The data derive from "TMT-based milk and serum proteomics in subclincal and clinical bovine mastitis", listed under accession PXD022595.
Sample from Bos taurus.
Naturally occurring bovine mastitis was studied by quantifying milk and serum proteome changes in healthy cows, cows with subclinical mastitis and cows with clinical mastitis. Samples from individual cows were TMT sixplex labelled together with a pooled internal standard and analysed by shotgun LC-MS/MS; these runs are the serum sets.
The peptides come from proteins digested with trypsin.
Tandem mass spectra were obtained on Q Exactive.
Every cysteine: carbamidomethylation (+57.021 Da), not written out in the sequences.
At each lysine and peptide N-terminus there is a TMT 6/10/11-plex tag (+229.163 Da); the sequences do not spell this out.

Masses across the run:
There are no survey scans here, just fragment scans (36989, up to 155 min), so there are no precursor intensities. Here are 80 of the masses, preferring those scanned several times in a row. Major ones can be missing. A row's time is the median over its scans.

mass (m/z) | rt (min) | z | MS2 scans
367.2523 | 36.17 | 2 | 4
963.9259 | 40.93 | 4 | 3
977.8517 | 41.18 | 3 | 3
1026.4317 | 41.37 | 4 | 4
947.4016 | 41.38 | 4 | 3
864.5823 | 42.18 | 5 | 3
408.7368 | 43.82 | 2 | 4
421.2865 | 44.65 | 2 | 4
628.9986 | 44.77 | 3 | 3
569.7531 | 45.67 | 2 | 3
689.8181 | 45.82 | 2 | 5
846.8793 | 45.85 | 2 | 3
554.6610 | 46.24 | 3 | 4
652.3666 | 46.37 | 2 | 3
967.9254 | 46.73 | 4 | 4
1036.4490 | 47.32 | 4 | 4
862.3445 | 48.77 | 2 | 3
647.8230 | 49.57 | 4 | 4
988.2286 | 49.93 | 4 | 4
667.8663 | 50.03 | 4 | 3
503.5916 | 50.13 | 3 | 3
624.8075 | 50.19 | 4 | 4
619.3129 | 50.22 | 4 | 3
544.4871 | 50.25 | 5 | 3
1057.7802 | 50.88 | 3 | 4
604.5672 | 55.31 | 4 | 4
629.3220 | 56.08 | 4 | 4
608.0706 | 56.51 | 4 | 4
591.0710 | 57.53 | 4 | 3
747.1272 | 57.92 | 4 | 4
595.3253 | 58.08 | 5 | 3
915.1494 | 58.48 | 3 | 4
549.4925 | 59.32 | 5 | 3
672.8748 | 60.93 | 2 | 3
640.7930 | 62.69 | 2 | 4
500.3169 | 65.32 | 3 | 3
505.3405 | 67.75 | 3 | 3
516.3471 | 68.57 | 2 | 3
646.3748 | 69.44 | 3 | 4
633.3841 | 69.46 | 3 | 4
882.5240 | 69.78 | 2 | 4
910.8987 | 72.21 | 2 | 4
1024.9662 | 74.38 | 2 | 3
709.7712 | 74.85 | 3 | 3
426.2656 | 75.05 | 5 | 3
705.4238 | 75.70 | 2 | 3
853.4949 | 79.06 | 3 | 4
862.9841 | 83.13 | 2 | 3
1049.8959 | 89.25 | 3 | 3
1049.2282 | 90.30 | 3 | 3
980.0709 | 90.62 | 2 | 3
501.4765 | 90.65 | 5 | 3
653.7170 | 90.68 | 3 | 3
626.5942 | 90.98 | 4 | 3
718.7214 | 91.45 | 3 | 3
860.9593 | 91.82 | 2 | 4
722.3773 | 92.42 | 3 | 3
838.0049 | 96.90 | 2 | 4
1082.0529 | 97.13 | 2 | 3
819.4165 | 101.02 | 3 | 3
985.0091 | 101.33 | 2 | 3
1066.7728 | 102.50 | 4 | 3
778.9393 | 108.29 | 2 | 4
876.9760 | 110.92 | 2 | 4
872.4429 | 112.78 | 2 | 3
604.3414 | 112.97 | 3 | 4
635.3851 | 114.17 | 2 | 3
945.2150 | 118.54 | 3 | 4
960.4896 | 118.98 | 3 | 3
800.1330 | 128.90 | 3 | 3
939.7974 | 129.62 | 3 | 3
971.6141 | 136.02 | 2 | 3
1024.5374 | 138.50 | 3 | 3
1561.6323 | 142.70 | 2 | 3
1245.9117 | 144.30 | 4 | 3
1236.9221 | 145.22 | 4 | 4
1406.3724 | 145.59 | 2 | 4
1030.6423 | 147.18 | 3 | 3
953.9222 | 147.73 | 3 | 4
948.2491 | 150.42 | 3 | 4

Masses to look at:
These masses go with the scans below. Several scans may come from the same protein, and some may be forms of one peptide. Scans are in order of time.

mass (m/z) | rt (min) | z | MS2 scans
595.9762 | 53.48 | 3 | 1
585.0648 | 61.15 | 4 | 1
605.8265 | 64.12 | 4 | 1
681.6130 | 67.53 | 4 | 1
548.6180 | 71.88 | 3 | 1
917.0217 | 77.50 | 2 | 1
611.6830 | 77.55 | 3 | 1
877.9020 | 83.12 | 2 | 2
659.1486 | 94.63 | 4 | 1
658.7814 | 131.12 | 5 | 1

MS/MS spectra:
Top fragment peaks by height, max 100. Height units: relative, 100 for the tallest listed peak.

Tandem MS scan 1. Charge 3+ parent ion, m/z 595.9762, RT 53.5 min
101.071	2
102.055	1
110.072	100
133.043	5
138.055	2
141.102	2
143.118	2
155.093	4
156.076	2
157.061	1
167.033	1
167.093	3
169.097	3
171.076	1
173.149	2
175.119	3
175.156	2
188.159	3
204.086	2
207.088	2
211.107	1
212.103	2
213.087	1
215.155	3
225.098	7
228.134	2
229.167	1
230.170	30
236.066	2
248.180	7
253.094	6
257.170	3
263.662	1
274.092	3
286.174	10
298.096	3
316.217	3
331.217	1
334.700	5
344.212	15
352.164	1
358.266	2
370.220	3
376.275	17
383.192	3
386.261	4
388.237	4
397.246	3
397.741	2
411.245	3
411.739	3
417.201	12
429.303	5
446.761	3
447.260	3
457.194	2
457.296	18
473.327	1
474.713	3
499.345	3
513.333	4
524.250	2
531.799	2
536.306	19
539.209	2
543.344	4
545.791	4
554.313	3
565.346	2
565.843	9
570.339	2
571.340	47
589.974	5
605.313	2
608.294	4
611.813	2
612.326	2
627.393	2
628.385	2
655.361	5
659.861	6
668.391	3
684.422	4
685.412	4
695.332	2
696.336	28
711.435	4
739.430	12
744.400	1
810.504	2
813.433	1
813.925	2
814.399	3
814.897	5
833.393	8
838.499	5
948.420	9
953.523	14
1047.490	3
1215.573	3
Sequence: NINPAVDHCCK
Probability: 99%
Peaks accounted for: 110.072: imm H, 571.340: b3, 230.170: intact tag, 696.336: y3, 536.306: y2, 457.296: b2, 376.275: y1, 344.212: b1, 953.523: b7, 417.201: y4 2+, 739.430: b5, 948.420: y5, 833.393: y4, 225.098: internal-DH-CO, 253.094: internal-DH, 838.499: b6, 429.303: a2, 133.043: imm C(cam), 589.974: prec-H2O 3+, 608.294: y8 2+, 545.791: b8 2+, 543.344: a3, 711.435: a5, 298.096: internal-HC, 383.192: internal-PAVD, 474.713: y5 2+, 169.097: internal-PA, 554.313: b3-NH3, 316.217: a1, 1215.573: y8, 1047.490: y6, 668.391: b4, 524.250: y6 2+, 141.102: internal-PA-CO, 228.134: internal-IN, 358.266: y1-H2O, 810.504: a6, 212.103: internal-NP

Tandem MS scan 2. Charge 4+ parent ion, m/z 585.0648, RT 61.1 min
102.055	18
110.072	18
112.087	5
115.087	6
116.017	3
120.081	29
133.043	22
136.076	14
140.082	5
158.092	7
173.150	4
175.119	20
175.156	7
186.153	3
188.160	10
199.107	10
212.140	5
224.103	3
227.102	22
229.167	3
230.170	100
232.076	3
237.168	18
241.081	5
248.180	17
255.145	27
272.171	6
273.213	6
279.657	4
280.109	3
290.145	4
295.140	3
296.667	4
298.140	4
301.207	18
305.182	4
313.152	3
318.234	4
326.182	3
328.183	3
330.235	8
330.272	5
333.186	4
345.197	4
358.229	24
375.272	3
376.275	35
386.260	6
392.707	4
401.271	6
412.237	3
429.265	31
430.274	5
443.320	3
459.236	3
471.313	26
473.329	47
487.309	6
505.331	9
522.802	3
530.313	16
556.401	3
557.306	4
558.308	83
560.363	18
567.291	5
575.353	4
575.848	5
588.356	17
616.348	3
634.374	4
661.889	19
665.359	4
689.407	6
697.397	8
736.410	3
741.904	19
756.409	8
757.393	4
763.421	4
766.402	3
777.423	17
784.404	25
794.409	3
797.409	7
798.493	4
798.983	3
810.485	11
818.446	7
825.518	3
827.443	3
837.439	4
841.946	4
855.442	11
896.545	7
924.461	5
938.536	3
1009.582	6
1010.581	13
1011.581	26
Sequence: AQEPEACFKEESPK
Probability: 99%
Peaks accounted for: 230.170: intact tag, 558.308: b3, 473.329: y2, 376.275: y1, 429.265: b2, 120.081: imm F, 784.404: b5, 227.102: internal-EP, 133.043: imm C(cam), 741.904: y8 2+, 661.889: y7 2+, 560.363: y3, 301.207: b1, 237.168: y2 2+, 102.055: imm E, 777.423: y9 2+, 588.356: y6 2+, 530.313: a3, 855.442: b6, 199.107: internal-EP-CO, 505.331: internal-FK, 756.409: a5, 818.446: y5, 689.407: y4, 273.213: a1, 272.171: y3-NH3 2+, 401.271: a2, 487.309: internal-KE, 298.140: internal-PEA, 634.374: internal-FKE, 841.946: y10 2+, 763.421: internal-FKEE, 794.409: internal-CFKE, 232.076: internal-AC, 412.237: b2-NH3, 616.348: internal-KEE, 827.443: a6

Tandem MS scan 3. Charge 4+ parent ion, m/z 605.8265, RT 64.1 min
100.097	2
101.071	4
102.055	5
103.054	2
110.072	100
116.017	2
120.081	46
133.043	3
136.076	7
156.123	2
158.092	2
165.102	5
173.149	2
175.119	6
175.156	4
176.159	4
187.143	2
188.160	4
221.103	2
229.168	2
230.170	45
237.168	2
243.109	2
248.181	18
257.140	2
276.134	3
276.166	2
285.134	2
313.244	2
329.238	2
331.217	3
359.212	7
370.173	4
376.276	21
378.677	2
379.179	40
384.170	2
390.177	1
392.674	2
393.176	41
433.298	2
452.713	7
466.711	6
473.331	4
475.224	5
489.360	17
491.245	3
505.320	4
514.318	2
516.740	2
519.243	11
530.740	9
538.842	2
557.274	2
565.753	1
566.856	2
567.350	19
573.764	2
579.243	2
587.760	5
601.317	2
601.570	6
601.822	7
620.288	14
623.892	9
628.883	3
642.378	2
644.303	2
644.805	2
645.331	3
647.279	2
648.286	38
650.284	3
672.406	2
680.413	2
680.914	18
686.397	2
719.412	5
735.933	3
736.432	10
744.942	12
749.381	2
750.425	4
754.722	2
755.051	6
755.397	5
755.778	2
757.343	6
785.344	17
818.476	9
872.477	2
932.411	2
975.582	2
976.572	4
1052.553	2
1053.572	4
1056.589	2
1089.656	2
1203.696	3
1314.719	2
Sequence: ECEHFQNLGKDDLK
Probability: 99%
Peaks accounted for: 110.072: imm H, 120.081: imm F, 230.170: intact tag, 393.176: b4 2+, 648.286: b3, 376.276: y1, 567.350: y6 2+, 680.914: y8 2+, 489.360: y2, 785.344: b4, 620.288: a3, 744.942: y9 2+, 519.243: b2, 736.432: y9-NH3 2+, 623.892: y7 2+, 818.476: y10 2+, 530.740: b6 2+, 601.822: prec-NH3 4+ 13C, 359.212: b1, 466.711: b5 2+, 601.570: prec-NH3 4+, 587.760: b7 2+, 102.055: imm E, 719.412: y4, 101.071: imm Q, 276.134: internal-FQ, 491.245: a2, 133.043: imm C(cam), 331.217: a1, 735.933: y9-H2O 2+, 672.406: y8-NH3 2+, 932.411: b5, 538.842: y5 2+, 243.109: internal-QN, 285.134: internal-HF, 644.805: b8 2+ 13C, 579.243: b7-NH3 2+, 384.170: b4-H2O 2+, 257.140: internal-HF-CO, 644.303: b8 2+, 390.177: internal-FQN

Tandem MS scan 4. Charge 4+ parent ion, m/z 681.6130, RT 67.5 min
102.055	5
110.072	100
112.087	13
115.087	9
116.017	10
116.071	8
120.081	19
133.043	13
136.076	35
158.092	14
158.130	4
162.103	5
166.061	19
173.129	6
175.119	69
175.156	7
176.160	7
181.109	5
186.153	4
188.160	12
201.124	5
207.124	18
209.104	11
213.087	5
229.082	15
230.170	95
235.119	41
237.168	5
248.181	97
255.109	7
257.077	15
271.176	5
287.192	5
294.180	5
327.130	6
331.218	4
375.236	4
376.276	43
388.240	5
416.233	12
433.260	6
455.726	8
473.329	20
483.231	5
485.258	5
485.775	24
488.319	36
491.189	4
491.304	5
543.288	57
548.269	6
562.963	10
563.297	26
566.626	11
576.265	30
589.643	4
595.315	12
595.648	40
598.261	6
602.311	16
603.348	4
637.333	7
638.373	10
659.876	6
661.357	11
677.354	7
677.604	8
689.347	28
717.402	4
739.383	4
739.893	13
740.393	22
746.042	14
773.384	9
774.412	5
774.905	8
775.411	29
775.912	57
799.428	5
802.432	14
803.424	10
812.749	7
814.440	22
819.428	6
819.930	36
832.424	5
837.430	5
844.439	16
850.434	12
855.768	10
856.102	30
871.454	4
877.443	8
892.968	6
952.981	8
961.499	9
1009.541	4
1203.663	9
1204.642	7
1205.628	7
Sequence: GECIIYSNKDDRPNDLSLR
Probability: 99%
Peaks accounted for: 230.170: intact tag, 175.119: y1, 543.288: y9 2+, 819.930: b10 2+, 488.319: y4, 136.076: imm Y, 576.265: b3, 689.347: b4, 485.775: y8 2+, 814.440: y7, 746.042: b15 3+, 802.432: b5, 158.092: y1-NH3, 112.087: imm R-NH3, 133.043: imm C(cam), 416.233: b2, 850.434: b18 3+, 661.357: a4, 961.499: y14 2+, 877.443: b11 2+, 677.604: prec-NH3 4+ 13C, 952.981: y14-NH3 2+, 677.354: prec-NH3 4+, 812.749: b17 3+, 637.333: b12 3+, 548.269: a3, 327.130: internal-PND, 102.055: imm E, 271.176: y2-NH3, 287.192: b1, 483.231: internal-DRPN, 388.240: a2, 603.348: y5, 871.454: y13-NH3 2+, 375.236: y3

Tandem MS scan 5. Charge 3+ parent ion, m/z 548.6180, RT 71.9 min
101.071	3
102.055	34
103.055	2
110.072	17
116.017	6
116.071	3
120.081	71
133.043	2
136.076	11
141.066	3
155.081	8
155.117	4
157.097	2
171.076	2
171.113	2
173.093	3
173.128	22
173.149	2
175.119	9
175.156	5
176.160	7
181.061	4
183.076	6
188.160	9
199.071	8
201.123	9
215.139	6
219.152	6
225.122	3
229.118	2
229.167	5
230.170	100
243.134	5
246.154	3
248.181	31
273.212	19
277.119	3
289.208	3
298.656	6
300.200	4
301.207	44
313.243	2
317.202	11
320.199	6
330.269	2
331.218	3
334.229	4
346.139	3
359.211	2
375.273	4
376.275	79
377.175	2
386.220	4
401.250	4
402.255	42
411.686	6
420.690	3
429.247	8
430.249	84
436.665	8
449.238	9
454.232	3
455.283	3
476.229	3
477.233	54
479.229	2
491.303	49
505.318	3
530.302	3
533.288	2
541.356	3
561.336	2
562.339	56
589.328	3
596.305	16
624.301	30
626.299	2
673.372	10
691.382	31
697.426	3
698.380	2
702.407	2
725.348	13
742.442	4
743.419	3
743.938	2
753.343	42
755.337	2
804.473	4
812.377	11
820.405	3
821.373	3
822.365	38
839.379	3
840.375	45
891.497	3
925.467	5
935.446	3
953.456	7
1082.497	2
Sequence: SCFESLEADK
Probability: 99%
Peaks accounted for: 230.170: intact tag, 376.275: y1, 120.081: imm F, 562.339: y3, 477.233: b2, 491.303: y2, 840.375: b5, 753.343: b4, 822.365: b5-H2O, 102.055: imm E, 691.382: y4, 624.301: b3, 173.128: internal-SL-CO, 596.305: a3, 725.348: a4, 317.202: b1, 812.377: a5, 673.372: y4-H2O, 201.123: internal-SL, 449.238: a2, 953.456: b6, 215.139: internal-LE-CO, 243.134: internal-LE, 925.467: a6, 804.473: y5, 246.154: y2 2+, 935.446: b6-H2O, 225.122: internal-LE-H2O, 289.208: a1, 891.497: y6, 277.119: internal-FE, 133.043: imm C(cam), 1082.497: b7

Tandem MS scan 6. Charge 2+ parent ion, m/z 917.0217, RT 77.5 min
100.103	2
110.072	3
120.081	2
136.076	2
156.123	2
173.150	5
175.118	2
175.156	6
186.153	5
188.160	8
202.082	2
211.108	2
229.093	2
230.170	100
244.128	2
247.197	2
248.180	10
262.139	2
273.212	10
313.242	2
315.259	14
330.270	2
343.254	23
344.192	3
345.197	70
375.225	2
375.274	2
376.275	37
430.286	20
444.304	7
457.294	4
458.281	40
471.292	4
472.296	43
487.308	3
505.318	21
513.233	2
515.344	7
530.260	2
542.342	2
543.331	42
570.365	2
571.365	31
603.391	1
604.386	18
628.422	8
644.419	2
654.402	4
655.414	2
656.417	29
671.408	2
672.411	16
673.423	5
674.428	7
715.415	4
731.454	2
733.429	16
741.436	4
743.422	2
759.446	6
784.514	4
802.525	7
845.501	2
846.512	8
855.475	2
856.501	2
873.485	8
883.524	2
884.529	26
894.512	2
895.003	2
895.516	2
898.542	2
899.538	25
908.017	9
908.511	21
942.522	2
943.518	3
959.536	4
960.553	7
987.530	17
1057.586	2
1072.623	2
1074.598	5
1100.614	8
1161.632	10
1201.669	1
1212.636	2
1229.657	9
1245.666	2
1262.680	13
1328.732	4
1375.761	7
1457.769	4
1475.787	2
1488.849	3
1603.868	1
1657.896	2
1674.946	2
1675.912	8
Sequence: DILTSNNIEVEK
Probability: 99%
Peaks accounted for: 230.170: intact tag, 345.197: b1, 458.281: b2, 376.275: y1, 571.365: b3, 908.511: prec-NH3 2+, 505.318: y2, 430.286: a2, 604.386: y3, 987.530: b7, 733.429: y4, 672.411: b4, 1262.680: y9, 1161.632: y8, 1229.657: b9, 908.017: prec-H2O 2+, 873.485: b6, 846.512: y5, 1100.614: b8, 1375.761: y10, 960.553: y6, 759.446: b5, 1074.598: y7, 1328.732: b10, 654.402: b4-H2O, 1457.769: b11, 959.536: a7, 741.436: b5-H2O, 715.415: y4-H2O, 1488.849: y11, 487.308: y2-H2O, 644.419: a4, 855.475: b6-H2O, 1072.623: a8, 202.082: internal-SN, 229.093: internal-NN, 731.454: a5, 1212.636: b9-NH3, 1201.669: a9

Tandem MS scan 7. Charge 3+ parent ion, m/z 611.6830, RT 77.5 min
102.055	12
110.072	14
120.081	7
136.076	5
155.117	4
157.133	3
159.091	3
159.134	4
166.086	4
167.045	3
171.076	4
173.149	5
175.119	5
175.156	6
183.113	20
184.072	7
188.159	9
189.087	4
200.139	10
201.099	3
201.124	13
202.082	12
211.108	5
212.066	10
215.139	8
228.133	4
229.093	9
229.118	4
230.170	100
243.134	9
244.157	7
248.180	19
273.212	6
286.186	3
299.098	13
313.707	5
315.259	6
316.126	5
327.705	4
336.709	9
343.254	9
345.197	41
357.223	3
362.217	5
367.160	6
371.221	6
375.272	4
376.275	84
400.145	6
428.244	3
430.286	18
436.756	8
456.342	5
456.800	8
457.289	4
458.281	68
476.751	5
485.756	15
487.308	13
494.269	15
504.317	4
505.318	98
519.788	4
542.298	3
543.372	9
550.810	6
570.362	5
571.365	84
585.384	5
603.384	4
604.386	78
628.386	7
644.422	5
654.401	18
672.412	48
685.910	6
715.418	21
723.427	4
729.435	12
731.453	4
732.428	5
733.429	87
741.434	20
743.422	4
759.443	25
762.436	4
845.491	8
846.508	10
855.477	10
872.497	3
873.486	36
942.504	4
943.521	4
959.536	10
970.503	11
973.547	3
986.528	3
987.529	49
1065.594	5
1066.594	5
The same neutral mass as scan 6, at another charge and at about the same time. Recurring here: that scan's b5, b6, b7, y1, y2, y3, y4 and y5.
Sequence: DILTSNNIEVEK
Probability: 99%
Peaks accounted for: 230.170: intact tag, 505.318: y2, 733.429: y4, 571.365: b3, 376.275: y1, 604.386: y3, 458.281: b2, 987.529: b7, 672.412: b4, 345.197: b1, 873.486: b6, 759.443: b5, 715.418: y4-H2O, 741.434: b5-H2O, 654.401: b4-H2O, 430.286: a2, 487.308: y2-H2O, 201.124: internal-EV-CO, 202.082: internal-SN, 102.055: imm E, 970.503: b7-NH3, 200.139: internal-NI-CO, 855.477: b6-H2O, 846.508: y5, 959.536: a7, 229.093: internal-NN, 243.134: internal-IE, 543.372: a3, 845.491: a6, 215.139: internal-LT, 184.072: internal-SN-H2O, 244.157: y2-H2O 2+, 211.108: internal-EV-H2O, 316.126: internal-SNN, 171.076: internal-TS-H2O, 731.453: a5, 229.118: internal-EV, 943.521: y6-NH3, 189.087: internal-TS, 228.133: internal-NI, 201.099: internal-NN-CO

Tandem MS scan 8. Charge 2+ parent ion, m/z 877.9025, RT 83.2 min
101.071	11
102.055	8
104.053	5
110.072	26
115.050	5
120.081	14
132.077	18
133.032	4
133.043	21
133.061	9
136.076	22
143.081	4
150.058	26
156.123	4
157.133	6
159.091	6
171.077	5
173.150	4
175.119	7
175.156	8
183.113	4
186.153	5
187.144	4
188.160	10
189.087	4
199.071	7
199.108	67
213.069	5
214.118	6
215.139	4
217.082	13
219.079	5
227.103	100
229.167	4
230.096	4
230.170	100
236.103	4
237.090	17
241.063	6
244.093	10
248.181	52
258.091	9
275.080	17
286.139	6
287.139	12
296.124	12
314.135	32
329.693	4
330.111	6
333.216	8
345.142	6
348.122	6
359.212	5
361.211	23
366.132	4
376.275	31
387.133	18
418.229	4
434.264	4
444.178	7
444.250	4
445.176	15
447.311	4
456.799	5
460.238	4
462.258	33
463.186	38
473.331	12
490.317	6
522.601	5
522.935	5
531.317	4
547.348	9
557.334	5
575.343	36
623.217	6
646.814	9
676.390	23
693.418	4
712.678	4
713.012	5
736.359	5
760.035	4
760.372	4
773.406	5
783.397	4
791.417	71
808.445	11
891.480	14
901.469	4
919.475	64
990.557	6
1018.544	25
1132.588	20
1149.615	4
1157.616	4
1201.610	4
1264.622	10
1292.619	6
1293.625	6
Sequence: MTITDQVNCPESM
Probability: 99%
Peaks accounted for: 230.170: intact tag, 791.417: b5, 919.475: b6, 463.186: y4, 575.343: b3, 462.258: b2, 314.135: internal-PES, 150.058: y1, 1018.544: b7, 361.211: b1, 676.390: b4, 133.043: imm C(cam), 1132.588: b8, 387.133: internal-CPE, 237.090: y2, 445.176: y4-H2O, 891.480: a6, 296.124: internal-PES-H2O, 101.071: imm Q, 1264.622: a9, 547.348: a3, 102.055: imm E, 333.216: a1, 1293.625: b9 13C, 348.122: y3-H2O, 623.217: y5, 1292.619: b9, 345.142: internal-TDQ, 104.053: imm M, 773.406: b5-H2O, 557.334: b3-H2O, 219.079: y2-H2O, 366.132: y3, 434.264: a2, 901.469: b6-H2O, 444.250: b2-H2O

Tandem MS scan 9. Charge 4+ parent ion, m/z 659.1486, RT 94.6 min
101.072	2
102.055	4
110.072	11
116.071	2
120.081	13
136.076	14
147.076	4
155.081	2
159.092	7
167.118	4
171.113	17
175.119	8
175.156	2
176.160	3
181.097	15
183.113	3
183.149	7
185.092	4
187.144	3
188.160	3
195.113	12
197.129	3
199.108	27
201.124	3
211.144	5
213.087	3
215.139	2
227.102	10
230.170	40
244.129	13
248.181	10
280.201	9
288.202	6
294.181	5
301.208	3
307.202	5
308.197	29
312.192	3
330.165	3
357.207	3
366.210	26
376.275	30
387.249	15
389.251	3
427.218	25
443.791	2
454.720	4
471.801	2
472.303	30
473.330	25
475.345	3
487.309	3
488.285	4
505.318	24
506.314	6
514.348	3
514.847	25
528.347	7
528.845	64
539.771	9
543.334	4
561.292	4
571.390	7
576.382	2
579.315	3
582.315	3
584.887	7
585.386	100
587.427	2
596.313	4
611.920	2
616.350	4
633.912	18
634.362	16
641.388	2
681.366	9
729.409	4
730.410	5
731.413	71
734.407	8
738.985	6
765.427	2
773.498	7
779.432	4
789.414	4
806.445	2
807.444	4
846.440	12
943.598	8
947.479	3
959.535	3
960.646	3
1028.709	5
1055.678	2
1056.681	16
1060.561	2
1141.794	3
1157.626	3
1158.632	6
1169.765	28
Sequence: KADIGLLPPLPTLDPEEK
Probability: 99%
Peaks accounted for: 585.386: b7 2+, 731.413: y4, 528.845: b6 2+, 230.170: intact tag, 472.303: b5 2+, 376.275: y1, 308.197: internal-LPP, 1169.765: b7, 199.108: internal-PT, 366.210: y4 2+, 427.218: internal-PTLD, 505.318: y2, 633.912: b8 2+, 171.113: internal-IG, 1056.681: b6, 634.362: y3, 181.097: internal-PT-H2O, 387.249: b3 2+, 846.440: y5, 195.113: internal-PP, 227.102: internal-PE, 943.598: b5, 773.498: b3, 183.149: internal-LP-CO, 738.985: b10 2+, 211.144: internal-LP, 294.181: internal-LPT-H2O, 616.350: y3-H2O, 167.118: internal-PP-CO, 185.092: internal-DP-CO, 102.055: imm E, 197.129: internal-TL-H2O, 1157.626: y8, 579.315: y8 2+, 487.309: y2-H2O, 187.144: internal-TL-CO, 330.165: internal-TLD, 213.087: internal-DP, 312.192: internal-LPT, 357.207: y4-H2O 2+, 443.791: b4 2+, 576.382: b7-H2O 2+, 587.427: b1, 215.139: internal-TL

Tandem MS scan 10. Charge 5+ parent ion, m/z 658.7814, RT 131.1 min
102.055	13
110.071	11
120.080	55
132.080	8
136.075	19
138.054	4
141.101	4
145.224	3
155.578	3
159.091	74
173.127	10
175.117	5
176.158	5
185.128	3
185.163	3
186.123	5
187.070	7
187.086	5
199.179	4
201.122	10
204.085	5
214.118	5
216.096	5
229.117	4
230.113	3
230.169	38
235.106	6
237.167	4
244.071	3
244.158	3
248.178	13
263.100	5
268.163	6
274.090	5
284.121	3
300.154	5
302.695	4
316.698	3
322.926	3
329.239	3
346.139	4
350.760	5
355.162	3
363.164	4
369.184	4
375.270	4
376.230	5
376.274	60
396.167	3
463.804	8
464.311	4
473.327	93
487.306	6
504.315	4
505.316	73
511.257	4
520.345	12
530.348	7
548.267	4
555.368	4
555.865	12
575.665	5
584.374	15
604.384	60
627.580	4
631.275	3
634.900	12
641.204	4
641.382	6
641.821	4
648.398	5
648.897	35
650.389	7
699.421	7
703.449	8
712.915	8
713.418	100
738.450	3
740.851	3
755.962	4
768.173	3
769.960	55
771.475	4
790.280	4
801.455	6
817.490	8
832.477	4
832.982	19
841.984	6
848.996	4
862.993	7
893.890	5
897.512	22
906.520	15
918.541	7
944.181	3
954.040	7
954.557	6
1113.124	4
Sequence: LKPELAGEELWSLLADFTNVVEK picked at isotope +1
Probability: 99%
Peaks accounted for: 713.418: b9 2+, 159.091: imm W, 505.316: y2, 604.384: y3, 376.274: y1, 120.080: imm F, 769.960: b10 2+, 230.169: intact tag, 648.897: b8 2+, 897.512: b12-H2O 2+, 584.374: b7 2+, 906.520: b12 2+, 102.055: imm E, 555.865: b6 2+, 520.345: b5 2+, 173.127: internal-SL-CO, 201.122: internal-SL, 703.449: y4, 817.490: y5, 463.804: b4 2+, 954.040: b13-H2O 2+, 862.993: b11 2+, 918.541: y6, 187.070: internal-GE, 954.557: b13-NH3 2+, 487.306: y2-H2O, 235.106: internal-DF-CO, 350.760: b2 2+, 214.118: internal-NV, 300.154: internal-LAD, 263.100: internal-DF, 186.123: internal-NV-CO, 216.096: internal-TN, 363.164: internal-FTN, 302.695: y3 2+, 229.117: internal-VE, 185.128: internal-LA, 244.158: y2-H2O 2+

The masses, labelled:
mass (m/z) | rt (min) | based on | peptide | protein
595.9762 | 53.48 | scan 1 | NINPAVDHCCK | AFM
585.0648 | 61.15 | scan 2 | AQEPEACFKEESPK | AFM
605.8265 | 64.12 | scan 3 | ECEHFQNLGKDDLK | AFM
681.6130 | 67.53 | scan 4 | GECIIYSNKDDRPNDLSLR | AFM
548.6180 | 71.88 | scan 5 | SCFESLEADK | AFM
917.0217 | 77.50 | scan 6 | DILTSNNIEVEK | APOD
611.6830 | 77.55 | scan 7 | DILTSNNIEVEK | APOD
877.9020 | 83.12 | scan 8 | MTITDQVNCPESM | APOD
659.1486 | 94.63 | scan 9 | KADIGLLPPLPTLDPEEK | AFM
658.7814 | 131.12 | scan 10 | LKPELAGEELWSLLADFTNVVEK picked at isotope +1 | AFM

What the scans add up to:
- Scans 1, 2, 3, 4, 5, 9 and 10: 7 peptides of Afamin (AFM, G3MYZ3). These scans cover residues 130-147, 311-329, 415-428, 490-500, 508-517, 557-579 and 583-596 of its 604 residues.
- Scans 6, 7 and 8: 2 peptides of Apolipoprotein D (APOD, Q32KY0). These scans cover residues 165-189 of its 189 residues.